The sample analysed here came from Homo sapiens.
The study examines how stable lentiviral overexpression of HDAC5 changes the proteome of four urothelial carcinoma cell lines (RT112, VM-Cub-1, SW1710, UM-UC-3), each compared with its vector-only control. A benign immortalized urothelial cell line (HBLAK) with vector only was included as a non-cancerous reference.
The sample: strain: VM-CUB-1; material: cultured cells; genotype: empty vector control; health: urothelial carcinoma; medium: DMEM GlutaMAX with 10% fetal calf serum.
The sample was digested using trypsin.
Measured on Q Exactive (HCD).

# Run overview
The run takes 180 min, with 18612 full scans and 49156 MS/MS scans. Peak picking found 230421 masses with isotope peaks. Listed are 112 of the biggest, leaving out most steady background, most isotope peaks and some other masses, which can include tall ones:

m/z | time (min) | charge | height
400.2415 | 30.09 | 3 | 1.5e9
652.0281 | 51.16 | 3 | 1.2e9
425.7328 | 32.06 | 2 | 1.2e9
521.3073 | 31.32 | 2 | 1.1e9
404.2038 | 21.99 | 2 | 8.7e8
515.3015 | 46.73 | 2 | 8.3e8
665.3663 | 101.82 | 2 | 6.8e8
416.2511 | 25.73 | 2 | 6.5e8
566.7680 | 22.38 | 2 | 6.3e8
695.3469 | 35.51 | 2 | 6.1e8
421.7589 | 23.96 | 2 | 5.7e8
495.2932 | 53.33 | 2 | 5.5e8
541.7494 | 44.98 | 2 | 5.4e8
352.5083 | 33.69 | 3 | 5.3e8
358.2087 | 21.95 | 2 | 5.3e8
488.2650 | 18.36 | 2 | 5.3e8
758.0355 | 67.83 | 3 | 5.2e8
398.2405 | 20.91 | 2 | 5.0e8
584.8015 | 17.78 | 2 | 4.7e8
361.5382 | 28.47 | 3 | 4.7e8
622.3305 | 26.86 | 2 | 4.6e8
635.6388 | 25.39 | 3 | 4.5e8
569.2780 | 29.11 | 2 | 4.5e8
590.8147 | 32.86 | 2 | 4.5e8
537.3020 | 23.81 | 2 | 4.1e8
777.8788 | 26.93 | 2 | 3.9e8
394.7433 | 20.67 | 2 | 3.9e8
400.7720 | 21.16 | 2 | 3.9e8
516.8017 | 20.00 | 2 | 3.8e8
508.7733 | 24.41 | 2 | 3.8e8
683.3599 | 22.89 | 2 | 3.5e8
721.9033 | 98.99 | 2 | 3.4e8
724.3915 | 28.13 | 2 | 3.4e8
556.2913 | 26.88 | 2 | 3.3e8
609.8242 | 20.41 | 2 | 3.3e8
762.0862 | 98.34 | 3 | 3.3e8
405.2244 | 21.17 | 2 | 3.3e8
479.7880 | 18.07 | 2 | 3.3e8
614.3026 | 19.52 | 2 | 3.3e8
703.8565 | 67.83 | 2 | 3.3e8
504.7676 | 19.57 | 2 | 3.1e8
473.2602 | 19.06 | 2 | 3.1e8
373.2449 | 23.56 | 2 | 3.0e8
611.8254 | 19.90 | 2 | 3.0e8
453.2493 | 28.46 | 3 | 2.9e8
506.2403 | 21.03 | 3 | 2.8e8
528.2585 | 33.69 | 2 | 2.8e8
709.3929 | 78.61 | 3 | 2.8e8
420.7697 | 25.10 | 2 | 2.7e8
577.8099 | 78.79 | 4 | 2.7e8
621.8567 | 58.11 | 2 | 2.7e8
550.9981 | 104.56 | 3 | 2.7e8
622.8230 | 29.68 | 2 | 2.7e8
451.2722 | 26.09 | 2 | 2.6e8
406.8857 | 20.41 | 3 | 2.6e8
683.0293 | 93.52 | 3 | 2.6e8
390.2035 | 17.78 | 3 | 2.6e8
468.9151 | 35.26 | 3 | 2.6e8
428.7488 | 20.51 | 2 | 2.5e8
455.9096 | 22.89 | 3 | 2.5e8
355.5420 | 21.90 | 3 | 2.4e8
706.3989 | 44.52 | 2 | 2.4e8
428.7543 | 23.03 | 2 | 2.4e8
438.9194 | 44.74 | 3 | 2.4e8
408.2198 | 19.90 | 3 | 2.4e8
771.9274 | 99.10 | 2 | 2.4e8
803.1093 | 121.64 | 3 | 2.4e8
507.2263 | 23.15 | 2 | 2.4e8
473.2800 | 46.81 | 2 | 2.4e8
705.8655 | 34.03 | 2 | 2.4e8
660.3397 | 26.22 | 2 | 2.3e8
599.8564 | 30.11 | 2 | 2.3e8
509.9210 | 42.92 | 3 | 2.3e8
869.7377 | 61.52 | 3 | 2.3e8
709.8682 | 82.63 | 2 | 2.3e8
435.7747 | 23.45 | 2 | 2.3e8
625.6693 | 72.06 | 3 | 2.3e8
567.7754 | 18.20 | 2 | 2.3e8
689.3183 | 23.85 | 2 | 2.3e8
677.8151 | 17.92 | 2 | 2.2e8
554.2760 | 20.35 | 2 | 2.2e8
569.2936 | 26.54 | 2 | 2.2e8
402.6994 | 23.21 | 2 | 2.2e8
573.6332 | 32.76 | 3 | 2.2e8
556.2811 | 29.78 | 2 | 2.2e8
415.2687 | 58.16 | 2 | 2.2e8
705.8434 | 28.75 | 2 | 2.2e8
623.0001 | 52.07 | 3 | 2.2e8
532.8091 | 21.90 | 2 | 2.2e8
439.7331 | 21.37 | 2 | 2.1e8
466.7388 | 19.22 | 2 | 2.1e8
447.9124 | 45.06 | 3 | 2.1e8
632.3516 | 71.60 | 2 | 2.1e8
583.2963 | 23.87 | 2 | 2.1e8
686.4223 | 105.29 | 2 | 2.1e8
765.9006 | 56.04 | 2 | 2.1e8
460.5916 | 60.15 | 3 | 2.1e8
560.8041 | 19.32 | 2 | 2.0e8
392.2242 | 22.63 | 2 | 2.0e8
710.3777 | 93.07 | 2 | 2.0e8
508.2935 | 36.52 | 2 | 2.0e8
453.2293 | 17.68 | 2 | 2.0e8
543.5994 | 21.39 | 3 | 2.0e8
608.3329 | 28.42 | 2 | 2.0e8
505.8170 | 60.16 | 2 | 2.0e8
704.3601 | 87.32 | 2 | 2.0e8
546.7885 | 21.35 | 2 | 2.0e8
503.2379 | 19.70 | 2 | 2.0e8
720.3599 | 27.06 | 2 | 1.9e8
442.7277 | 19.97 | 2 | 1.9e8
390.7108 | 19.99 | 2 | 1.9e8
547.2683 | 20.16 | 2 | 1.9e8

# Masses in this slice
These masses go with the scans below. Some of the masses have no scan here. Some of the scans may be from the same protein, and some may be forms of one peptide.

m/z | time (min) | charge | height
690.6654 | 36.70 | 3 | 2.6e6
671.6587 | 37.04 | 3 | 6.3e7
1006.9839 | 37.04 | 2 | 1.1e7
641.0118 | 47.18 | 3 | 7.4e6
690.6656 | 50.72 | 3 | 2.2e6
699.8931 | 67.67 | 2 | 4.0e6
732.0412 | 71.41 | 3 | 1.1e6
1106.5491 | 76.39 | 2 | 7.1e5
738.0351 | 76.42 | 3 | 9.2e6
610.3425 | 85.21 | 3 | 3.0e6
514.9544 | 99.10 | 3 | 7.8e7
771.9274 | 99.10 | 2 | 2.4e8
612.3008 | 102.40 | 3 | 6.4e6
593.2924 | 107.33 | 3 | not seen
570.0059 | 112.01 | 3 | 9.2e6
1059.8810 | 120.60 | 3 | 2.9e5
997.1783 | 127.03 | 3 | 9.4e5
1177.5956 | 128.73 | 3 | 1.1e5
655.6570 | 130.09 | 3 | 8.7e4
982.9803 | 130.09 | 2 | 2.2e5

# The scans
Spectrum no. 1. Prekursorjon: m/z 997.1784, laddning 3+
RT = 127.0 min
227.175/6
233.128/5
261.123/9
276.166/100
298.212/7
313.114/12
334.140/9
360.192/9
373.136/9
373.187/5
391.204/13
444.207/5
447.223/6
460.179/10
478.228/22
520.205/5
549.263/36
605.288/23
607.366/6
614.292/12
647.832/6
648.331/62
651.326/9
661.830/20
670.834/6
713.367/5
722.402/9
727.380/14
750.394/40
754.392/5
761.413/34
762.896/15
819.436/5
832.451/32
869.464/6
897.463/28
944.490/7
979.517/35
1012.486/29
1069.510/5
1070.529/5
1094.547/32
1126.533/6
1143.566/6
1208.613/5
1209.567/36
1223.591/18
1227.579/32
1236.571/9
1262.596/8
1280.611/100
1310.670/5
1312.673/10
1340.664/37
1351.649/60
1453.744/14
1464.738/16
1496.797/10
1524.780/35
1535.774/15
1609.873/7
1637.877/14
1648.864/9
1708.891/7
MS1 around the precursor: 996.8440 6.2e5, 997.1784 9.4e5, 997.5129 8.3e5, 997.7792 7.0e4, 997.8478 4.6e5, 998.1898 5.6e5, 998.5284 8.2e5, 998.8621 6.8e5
Ranked matches:
1. ALNAGFIQATDYVEIWQAYLDYLRR (confidence 0.75)
2. something unlisted (confidence 0.25)
Source protein: Spliceosome associated factor 3, U4/U6 recycling protein (SART3, Q15020), if the peptide is right
Annotation:
607.366  y4+
722.402  y5+
944.490  y14++
1143.566  y18-NH3++
1208.613  y19++
1310.670  y21++
1496.797  y11+

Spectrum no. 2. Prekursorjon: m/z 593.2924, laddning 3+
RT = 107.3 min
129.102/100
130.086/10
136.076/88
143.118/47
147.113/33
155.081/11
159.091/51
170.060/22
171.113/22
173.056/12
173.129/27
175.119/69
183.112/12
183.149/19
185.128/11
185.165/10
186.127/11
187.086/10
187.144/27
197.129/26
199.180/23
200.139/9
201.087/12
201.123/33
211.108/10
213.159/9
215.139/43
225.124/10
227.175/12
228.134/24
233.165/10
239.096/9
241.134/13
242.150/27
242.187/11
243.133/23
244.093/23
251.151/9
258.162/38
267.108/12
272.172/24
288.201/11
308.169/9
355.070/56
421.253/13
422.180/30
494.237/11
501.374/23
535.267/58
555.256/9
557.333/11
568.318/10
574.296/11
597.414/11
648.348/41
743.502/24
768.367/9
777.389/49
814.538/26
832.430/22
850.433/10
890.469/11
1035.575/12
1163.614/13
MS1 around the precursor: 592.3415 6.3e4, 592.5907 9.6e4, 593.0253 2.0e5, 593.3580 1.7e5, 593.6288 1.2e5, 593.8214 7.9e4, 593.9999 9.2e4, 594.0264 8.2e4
Ranked matches:
1. GLGTDEDSLIEIIC(+57.02)SR (confidence 0.99)
Source protein: Annexin A2 (ANXA2, P07355) (or a close relative)
Annotation:
143.118  a2+
171.113  b2+
175.119  y1+
200.139  a3+
228.134  b3+
422.180  y3+
535.267  y4+
648.348  y5+
777.389  y6+
890.469  y7+

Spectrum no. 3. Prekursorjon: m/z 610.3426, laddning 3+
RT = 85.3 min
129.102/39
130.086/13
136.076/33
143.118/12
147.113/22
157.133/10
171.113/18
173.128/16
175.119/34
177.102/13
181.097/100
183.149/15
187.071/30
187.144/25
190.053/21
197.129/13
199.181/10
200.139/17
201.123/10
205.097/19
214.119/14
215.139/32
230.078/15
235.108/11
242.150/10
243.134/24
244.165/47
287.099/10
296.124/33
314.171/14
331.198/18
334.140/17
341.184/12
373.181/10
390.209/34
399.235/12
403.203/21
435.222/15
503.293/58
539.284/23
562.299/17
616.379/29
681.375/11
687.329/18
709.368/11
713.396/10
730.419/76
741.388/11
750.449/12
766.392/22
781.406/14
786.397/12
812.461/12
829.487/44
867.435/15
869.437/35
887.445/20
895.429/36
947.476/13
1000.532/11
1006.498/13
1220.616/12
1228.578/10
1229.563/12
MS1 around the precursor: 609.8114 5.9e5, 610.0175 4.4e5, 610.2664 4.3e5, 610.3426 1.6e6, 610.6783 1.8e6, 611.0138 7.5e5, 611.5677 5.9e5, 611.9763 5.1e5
Ranked matches:
1. (+57.02)-TKGVDEVTIVNILTNR (confidence 0.30)
2. TK(+57.02)GVDEVTIVNILTNR (confidence 0.25)
3. something unlisted (confidence 0.45)
The fragments leave the site open.
Source protein: Annexin A2 (ANXA2, P07355), if the peptide is right
Annotation for the leading candidate:
175.119  y1+
373.181  y3-NH3+
390.209  y3+
435.222  b8-H2O++
503.293  y4+
616.379  y5+
687.329  b6+
713.396  y6-NH3+
730.419  y6+
786.397  b7+
812.461  y7-NH3+
829.487  y7+
869.437  b8-H2O+
887.445  b8+
1000.532  b9+

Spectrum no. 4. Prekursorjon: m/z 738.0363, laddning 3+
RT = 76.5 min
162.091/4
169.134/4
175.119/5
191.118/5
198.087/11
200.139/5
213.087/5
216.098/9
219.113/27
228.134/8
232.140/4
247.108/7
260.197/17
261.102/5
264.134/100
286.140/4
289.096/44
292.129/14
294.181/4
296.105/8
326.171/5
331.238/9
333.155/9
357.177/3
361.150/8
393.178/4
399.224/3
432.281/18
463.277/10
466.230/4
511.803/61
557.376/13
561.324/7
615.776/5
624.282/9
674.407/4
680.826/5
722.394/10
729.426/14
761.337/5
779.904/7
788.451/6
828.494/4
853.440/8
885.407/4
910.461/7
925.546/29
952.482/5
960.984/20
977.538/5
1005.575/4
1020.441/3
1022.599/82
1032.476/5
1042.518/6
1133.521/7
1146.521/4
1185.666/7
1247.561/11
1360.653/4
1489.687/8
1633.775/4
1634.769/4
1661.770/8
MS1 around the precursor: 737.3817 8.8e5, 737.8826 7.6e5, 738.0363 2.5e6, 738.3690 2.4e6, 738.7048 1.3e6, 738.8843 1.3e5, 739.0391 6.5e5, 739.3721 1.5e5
Ranked matches:
1. (+57.02)-AYTNFDAERDALNIETAIK (confidence 0.85)
2. something unlisted (confidence 0.15)
Source protein: Annexin A2 (ANXA2, P07355) (or a close relative)
Annotation:
260.197  y2+
264.134  a2+
292.129  b2+
331.238  y3+
357.177  internal-NIE
393.178  b3+
432.281  y4+
561.324  y5+
674.407  y6+
722.394  y13++
761.337  b13-NH3++
779.904  y14++
788.451  y7+
853.440  y15++
910.461  y16++
952.482  y17-NH3++
960.984  y17++
1042.518  y18++

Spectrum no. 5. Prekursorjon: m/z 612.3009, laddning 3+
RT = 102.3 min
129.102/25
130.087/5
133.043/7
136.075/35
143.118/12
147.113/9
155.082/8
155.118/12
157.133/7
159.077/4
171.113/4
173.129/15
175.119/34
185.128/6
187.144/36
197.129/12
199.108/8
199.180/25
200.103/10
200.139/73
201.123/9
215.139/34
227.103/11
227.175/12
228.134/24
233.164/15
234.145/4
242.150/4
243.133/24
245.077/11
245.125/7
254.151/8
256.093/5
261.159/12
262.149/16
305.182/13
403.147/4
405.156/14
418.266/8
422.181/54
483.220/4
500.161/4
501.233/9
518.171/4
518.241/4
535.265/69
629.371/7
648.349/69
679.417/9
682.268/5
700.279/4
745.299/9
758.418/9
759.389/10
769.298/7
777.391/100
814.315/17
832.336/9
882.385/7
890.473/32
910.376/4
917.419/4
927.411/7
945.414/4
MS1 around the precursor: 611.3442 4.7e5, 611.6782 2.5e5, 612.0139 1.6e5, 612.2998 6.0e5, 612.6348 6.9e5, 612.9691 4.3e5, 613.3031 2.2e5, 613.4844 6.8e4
Ranked matches:
1. (+57.02)-GLGTDEDSLIEIIC(+57.02)SR (confidence 0.50)
2. something unlisted (confidence 0.50)
Source protein: Annexin A2 (ANXA2, P07355) (or a close relative), if the peptide is right
Annotation:
133.043  immonium C(cam)
143.118  internal-LG-CO
159.077  internal-GT
171.113  internal-LG
173.129  internal-SL-CO
175.119  y1+
199.180  internal-LI-CO
200.139  a2+
201.123  internal-SL
215.139  internal-IE-CO
227.175  internal-LI
228.134  b2+
243.133  internal-IE
245.077  internal-DE
245.125  y2-NH3+
262.149  y2+
403.147  internal-GTDE
405.156  y3-NH3+
422.181  y3+
483.220  b5-H2O+
501.233  b5+
518.241  y4-NH3+
535.265  y4+
648.349  y5+
745.299  b7+
777.391  y6+
814.315  b8-H2O+
832.336  b8+
890.473  y7+
917.419  a9+
927.411  b9-H2O+
945.414  b9+

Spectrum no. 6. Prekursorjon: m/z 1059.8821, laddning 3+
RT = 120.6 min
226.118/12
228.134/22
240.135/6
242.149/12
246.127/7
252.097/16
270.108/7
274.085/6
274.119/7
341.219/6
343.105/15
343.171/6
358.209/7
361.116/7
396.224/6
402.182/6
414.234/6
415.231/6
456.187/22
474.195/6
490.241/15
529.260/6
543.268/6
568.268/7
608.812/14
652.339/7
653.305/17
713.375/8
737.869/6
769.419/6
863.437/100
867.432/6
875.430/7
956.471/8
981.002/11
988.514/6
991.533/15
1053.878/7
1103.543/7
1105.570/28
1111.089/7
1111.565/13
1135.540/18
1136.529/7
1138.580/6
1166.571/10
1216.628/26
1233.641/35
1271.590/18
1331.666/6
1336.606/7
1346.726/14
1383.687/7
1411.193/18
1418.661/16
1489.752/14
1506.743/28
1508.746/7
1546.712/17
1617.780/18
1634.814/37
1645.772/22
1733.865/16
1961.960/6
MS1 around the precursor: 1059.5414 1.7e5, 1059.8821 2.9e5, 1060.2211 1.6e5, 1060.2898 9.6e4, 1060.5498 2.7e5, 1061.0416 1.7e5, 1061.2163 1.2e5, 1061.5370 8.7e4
Ranked matches:
1. EVKGDLENAFLNLVQ(-17.03)C(+57.02)IQNKPLYFADR (confidence 0.15)
2. EVKGDLENAFLNLVQC(+57.02)IQ(-17.03)NKPLYFADR (confidence 0.10)
3. EVKGDLENAFLNLVQC(+57.02)IQN(-17.03)KPLYFADR (confidence 0.05)
4. EVKGDLENAFLN(-17.03)LVQC(+57.02)IQNKPLYFADR (confidence 0.05)
5. something unlisted (confidence 0.65)
The fragments leave the site open.
Source protein: Annexin A2 (ANXA2, P07355), if the peptide is right
Annotation for the leading candidate:
228.134  internal-LN
242.149  internal-IQ
246.127  internal-C(+57.02)I-CO
274.119  internal-C(+57.02)I
341.219  internal-LNL
343.171  y3-H2O+
396.224  b4-H2O+
402.182  internal-C(+57.02)IQ
414.234  b4+
490.241  y4-H2O+
529.260  b5+
543.268  b10-H2O++
608.812  b11++
653.305  y5-H2O+
713.375  b13-H2O++
863.437  y7-H2O+
867.432  b8-H2O+
956.471  b9+
991.533  y8-H2O+
1053.878  parent-H2O+++
1103.543  b10+
1105.570  y9-H2O+
1111.565  y18++
1138.580  y19-NH3++
1216.628  b11+
1233.641  y10-H2O+
1346.726  y11-H2O+
1411.193  y24++
1506.743  y12-H2O+
1617.780  y13-H2O+
1961.960  y16+

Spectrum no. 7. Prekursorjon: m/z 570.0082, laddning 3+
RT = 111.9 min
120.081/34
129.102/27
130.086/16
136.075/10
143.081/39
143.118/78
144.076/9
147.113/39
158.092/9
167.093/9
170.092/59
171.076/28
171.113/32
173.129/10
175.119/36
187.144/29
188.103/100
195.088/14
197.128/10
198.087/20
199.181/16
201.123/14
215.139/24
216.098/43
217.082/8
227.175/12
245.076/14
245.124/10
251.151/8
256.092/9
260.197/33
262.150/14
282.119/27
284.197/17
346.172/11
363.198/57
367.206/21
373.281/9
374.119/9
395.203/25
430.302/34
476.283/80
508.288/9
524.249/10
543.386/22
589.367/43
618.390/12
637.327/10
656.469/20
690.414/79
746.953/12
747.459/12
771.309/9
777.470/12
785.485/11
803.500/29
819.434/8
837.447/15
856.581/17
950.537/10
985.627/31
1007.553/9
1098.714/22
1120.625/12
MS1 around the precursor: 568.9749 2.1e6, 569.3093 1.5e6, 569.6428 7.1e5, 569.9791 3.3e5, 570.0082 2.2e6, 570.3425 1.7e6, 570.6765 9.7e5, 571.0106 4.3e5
Ranked matches:
1. (+57.02)-SALSGHLETVILGLLK (confidence 0.75)
2. something unlisted (confidence 0.25)
Source protein: Annexin A2 (ANXA2, P07355) (or a close relative), if the peptide is right
Annotation:
129.102  y1-H2O+
130.086  y1-NH3+
147.113  y1+
187.144  y3++
188.103  a2+
198.087  b2-H2O+
216.098  b2+
260.197  y2+
282.119  internal-SGH
284.197  internal-ILG
373.281  y3+
395.203  internal-LSGH
430.302  y4+
543.386  y5+
618.390  y11++
656.469  y6+
690.414  y13++
746.953  y14++
747.459  y14++ iso1
856.581  y8+
985.627  y9+
1098.714  y10+

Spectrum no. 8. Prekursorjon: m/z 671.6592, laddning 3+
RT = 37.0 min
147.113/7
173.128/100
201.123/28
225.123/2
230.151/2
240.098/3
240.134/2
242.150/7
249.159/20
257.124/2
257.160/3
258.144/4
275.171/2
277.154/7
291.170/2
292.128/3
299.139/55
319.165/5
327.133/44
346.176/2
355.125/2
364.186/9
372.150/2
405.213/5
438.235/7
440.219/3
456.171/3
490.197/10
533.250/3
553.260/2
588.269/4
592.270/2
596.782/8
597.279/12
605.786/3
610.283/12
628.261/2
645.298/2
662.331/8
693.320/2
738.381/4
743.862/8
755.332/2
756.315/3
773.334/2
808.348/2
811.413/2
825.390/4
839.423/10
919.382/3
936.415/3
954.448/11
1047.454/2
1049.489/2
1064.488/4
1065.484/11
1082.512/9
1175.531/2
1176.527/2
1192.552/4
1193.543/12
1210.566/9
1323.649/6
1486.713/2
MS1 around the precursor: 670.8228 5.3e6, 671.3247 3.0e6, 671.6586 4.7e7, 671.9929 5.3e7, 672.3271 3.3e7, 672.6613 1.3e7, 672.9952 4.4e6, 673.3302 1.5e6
Ranked matches:
1. SLYYYIQQDTKGDYQK (confidence 0.99)
Source protein: Annexin A2 (ANXA2, P07355) (or a close relative)
Annotation:
147.113  y1+
173.128  a2+
201.123  b2+
230.151  internal-TK
242.150  internal-IQ
249.159  internal-LY-CO
257.124  internal-QQ
257.160  y2-H2O+
258.144  y2-NH3+
275.171  y2+
277.154  internal-LY
292.128  internal-YQ
299.139  internal-YY-CO
327.133  internal-YY
346.176  b3-H2O+
364.186  b3+
372.150  internal-QQD
405.213  internal-YIQ
438.235  y3+
440.219  internal-LYY
490.197  internal-YYY
533.250  y9-NH3++
553.260  y4+
592.270  y5-H2O+
596.782  y10-H2O++
597.279  y10-NH3++
605.786  y10++
610.283  y5+
662.331  y11++
738.381  y6+
743.862  y12++
825.390  y13++
839.423  y7+
954.448  y8+
1064.488  y9-H2O+
1065.484  y9-NH3+
1082.512  y9+
1192.552  y10-H2O+
1193.543  y10-NH3+
1210.566  y10+
1323.649  y11+
1486.713  y12+

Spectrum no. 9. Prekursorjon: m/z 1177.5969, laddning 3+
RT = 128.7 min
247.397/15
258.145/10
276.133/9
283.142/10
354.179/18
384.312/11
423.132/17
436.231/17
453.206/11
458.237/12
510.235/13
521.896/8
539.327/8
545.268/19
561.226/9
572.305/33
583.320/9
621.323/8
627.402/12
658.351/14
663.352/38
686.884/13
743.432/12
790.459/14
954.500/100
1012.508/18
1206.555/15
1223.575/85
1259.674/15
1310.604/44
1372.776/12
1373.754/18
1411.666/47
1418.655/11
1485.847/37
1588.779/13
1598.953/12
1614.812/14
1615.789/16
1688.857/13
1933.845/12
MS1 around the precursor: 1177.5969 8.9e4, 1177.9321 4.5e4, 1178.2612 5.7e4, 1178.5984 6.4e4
Ranked matches:
1. LRPLFYPDASVLLLC(+57.02)FDVTSPNSFDNIFNR (confidence 0.90)
Source protein: Rho-related GTP-binding protein RhoD (RHOD, O00212)
Annotation:
258.145  internal-ASV
423.132  internal-C(+57.02)FD
436.231  y3+
572.305  b10-NH3++
627.402  b5+
663.352  y5+
686.884  b12++
743.432  b13++
790.459  b6+
1206.555  y10-NH3+
1223.575  y10+
1259.674  b11+
1310.604  y11+
1372.776  b12+
1411.666  y12+
1485.847  b13+
1598.953  b14+

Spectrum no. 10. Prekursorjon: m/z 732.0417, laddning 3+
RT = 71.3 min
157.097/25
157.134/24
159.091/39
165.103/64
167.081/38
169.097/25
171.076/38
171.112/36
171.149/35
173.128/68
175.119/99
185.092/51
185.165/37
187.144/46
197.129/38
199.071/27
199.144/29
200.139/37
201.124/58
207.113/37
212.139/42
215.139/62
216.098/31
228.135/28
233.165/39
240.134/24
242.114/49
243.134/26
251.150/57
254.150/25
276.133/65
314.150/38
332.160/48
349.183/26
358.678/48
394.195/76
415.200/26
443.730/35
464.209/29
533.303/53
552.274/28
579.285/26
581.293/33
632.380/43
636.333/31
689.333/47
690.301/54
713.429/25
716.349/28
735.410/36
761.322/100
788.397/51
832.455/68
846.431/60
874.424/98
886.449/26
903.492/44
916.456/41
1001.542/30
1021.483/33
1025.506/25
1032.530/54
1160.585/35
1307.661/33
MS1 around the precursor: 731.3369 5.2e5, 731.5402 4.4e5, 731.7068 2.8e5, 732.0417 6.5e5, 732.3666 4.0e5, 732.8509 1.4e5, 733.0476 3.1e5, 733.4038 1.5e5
Ranked matches:
1. LHDNVHAVFQEAAEVALSSR at M+1 (confidence 0.99)
Source protein: Rho-related GTP-binding protein RhoD (RHOD, O00212)
Annotation:
175.119  y1+
251.150  b2+
332.160  y3-NH3+
349.183  y3+
358.678  b6++
394.195  b7++
443.730  b8++
533.303  y5+
579.285  b5+
581.293  b10++
632.380  y6+
716.349  b6+
832.455  y8+
886.449  b8+
903.492  y9+
1032.530  y10+
1160.585  y11+
1307.661  y12+

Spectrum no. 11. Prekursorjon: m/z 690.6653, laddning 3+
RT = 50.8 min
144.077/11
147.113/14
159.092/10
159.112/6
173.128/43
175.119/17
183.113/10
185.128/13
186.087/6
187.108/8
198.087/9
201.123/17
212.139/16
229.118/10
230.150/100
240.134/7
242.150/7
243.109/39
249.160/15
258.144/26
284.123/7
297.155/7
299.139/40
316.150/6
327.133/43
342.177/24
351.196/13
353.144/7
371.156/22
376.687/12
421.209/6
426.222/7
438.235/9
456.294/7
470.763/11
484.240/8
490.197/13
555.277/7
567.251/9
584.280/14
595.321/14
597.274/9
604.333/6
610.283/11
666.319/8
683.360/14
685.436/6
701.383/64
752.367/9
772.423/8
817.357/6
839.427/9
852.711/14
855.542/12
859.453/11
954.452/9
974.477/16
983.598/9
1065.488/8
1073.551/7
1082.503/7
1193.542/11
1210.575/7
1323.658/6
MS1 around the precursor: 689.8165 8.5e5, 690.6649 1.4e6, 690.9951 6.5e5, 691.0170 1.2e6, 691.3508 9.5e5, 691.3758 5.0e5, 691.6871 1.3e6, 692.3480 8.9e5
Ranked matches:
1. (+57.02)-SLYYYIQQDTKGDYQK (confidence 0.50)
2. something unlisted (confidence 0.50)
Source protein: Annexin A2 (ANXA2, P07355) (or a close relative), if the peptide is right
Annotation:
147.113  y1+
230.150  a2+
240.134  b2-H2O+
258.144  b2+
421.209  b3+
438.235  y3+
490.197  internal-YYY
597.274  y10-NH3++
610.283  y5+
839.427  y7+
954.452  y8+
1065.488  y9-NH3+
1082.503  y9+
1193.542  y10-NH3+
1210.575  y10+
1323.658  y11+

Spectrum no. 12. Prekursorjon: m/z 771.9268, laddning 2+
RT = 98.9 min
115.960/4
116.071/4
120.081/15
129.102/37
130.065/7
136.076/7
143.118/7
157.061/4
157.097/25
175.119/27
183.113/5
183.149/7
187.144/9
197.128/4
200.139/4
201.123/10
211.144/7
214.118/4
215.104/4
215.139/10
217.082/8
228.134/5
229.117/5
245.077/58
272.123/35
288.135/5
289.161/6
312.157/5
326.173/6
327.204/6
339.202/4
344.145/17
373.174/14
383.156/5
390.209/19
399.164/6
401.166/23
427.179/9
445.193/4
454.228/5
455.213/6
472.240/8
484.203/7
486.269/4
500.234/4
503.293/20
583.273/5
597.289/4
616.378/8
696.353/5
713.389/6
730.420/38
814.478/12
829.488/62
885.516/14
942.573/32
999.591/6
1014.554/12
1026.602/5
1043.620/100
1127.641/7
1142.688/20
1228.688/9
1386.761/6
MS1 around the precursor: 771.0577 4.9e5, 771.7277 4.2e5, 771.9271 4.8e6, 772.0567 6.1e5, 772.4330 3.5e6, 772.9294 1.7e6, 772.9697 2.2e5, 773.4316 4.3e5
Ranked matches:
1. GVDEVTIVNILTNR (confidence 0.99)
Source protein: Annexin A2 (ANXA2, P07355)
Annotation:
129.102  a2+
157.097  b2+
175.119  y1+
183.113  internal-VT-H2O
187.144  internal-TI-CO
197.128  internal-TI-H2O
200.139  internal-NI-CO
201.123  internal-VT
214.118  internal-VN
215.104  internal-VD
215.139  internal-TI
217.082  internal-DE-CO
228.134  internal-NI
229.117  internal-EV
245.077  internal-DE
272.123  b3+
289.161  y2+
327.204  internal-IVN
344.145  internal-VDE
373.174  a4+
383.156  b4-H2O+
390.209  y3+
401.166  b4+
445.193  internal-DEVT
472.240  a5+
486.269  y4-NH3+
500.234  b5+
503.293  y4+
583.273  b6-H2O+
616.378  y5+
696.353  b7-H2O+
713.389  y6-NH3+
730.420  y6+
829.488  y7+
942.573  y8+
1026.602  y9-NH3+
1043.620  y9+
1142.688  y10+
1386.761  y12+

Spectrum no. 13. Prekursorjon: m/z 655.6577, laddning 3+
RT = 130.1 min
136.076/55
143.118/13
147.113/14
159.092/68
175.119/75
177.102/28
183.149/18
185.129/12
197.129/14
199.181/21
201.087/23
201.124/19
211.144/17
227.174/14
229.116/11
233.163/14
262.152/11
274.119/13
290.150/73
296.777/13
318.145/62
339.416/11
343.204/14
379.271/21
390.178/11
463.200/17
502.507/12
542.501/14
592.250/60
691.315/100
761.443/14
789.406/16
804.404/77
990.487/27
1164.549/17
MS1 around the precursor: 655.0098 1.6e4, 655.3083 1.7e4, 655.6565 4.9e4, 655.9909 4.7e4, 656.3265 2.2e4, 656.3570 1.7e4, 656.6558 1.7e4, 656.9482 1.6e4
Ranked matches:
1. (+42.01)-AGFAELGLSSWLVEQC(+57.02)R (confidence 0.99)
Source protein: Probable ATP-dependent RNA helicase DDX49 (DDX49, Q9Y6V7)
Annotation:
159.092  immonium W
175.119  y1+
201.087  internal-AE
201.124  internal-LS
274.119  internal-SW
290.150  a3+
318.145  b3+
592.250  y4+
691.315  y5+
804.404  y6+
990.487  y7+
1164.549  y9+

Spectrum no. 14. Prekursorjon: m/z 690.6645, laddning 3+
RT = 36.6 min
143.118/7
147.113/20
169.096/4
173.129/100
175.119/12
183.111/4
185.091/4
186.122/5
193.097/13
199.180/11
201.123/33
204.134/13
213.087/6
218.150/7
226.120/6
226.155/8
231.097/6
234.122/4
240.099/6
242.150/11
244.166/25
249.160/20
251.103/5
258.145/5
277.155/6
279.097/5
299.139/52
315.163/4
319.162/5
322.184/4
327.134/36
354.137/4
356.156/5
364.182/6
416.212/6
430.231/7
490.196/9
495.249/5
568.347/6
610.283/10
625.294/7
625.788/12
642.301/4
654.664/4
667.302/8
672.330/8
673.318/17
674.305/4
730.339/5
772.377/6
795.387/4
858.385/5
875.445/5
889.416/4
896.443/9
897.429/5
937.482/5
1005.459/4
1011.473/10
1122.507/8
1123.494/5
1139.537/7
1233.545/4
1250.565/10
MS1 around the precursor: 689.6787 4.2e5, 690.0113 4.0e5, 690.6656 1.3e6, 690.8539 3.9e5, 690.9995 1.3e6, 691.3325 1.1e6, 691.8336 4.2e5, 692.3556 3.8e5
Against scan 8, the neutral mass is about 57.02 Da heavier. Shared peaks include scan 8's b2+ and b3+. Moved by the same mass: scan 8's y1+ to 204.134, y3+ to 495.249, y4+ to 610.283, y5+ to 667.302, y6+ to 795.387.
Ranked matches:
1. SLYYYIQQDTKGDYQK(+57.02) (confidence 0.65)
2. SLYYYIQQDTK(+57.02)GDYQK (confidence 0.05)
3. something unlisted (confidence 0.30)
The fragments leave the site open.
Source protein: Annexin A2 (ANXA2, P07355) (or a close relative), if the peptide is right
Annotation for the leading candidate:
173.129  a2+
183.111  b2-H2O+
186.122  y1-H2O+
201.123  b2+
204.134  y1+
315.163  y2-NH3+
364.182  b3+
490.196  internal-YYY
495.249  y3+
610.283  y4+
625.294  y10-H2O++
625.788  y10-NH3++
667.302  y5+
772.377  y12++
795.387  y6+
896.443  y7+
1011.473  y8+
1122.507  y9-NH3+
1139.537  y9+
1250.565  y10-NH3+

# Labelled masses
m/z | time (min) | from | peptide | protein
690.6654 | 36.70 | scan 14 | SLYYYIQQDTKGDYQK(+57.02) (uncertain) | ANXA2 (or a close relative), if the peptide is right
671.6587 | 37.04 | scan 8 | SLYYYIQQDTKGDYQK | ANXA2 (or a close relative)
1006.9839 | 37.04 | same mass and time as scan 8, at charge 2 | SLYYYIQQDTKGDYQK | ANXA2 (or a close relative)
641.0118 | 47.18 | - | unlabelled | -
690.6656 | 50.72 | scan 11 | (+57.02)-SLYYYIQQDTKGDYQK (only a guess) | ANXA2 (or a close relative), if the peptide is right
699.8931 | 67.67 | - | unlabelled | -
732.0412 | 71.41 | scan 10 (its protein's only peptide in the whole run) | LHDNVHAVFQEAAEVALSSR at M+1 | RHOD (rests on one peptide)
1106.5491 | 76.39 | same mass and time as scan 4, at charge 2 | (+57.02)-AYTNFDAERDALNIETAIK | ANXA2 (or a close relative)
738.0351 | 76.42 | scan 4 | (+57.02)-AYTNFDAERDALNIETAIK | ANXA2 (or a close relative)
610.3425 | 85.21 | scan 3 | (+57.02)-TKGVDEVTIVNILTNR (only a guess) | ANXA2, if the peptide is right
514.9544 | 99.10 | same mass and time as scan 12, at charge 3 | GVDEVTIVNILTNR | ANXA2
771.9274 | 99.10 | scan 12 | GVDEVTIVNILTNR | ANXA2
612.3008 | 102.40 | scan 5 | (+57.02)-GLGTDEDSLIEIIC(+57.02)SR (only a guess) | ANXA2 (or a close relative), if the peptide is right
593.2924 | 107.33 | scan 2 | GLGTDEDSLIEIIC(+57.02)SR | ANXA2 (or a close relative)
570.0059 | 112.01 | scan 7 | (+57.02)-SALSGHLETVILGLLK (uncertain) | ANXA2 (or a close relative), if the peptide is right
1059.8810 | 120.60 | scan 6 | EVKGDLENAFLNLVQ(-17.03)C(+57.02)IQNKPLYFADR (only a guess) | ANXA2, if the peptide is right
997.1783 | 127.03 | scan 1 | ALNAGFIQATDYVEIWQAYLDYLRR (uncertain) | SART3, if the peptide is right
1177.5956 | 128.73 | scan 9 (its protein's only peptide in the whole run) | LRPLFYPDASVLLLC(+57.02)FDVTSPNSFDNIFNR | RHOD (rests on one peptide)
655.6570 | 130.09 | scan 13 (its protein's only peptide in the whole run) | (+42.01)-AGFAELGLSSWLVEQC(+57.02)R | DDX49 (rests on one peptide)
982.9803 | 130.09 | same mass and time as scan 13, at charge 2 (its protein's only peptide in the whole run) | (+42.01)-AGFAELGLSSWLVEQC(+57.02)R | DDX49 (rests on one peptide)

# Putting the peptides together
- Scans 2, 4, 8 and 12: 4 peptides of Annexin A2 (ANXA2, P07355). These scans cover residues 29-47, 50-63, 120-135 and 314-329 of its 339 residues. 3 of the peptides could also come from a close relative. Scans 3, 5, 6, 7, 11 and 14 may belong here too.
- Scans 9 and 10: 2 peptides of Rho-related GTP-binding protein RhoD (RHOD, O00212). These scans cover residues 81-110 and 175-194 of its 210 residues.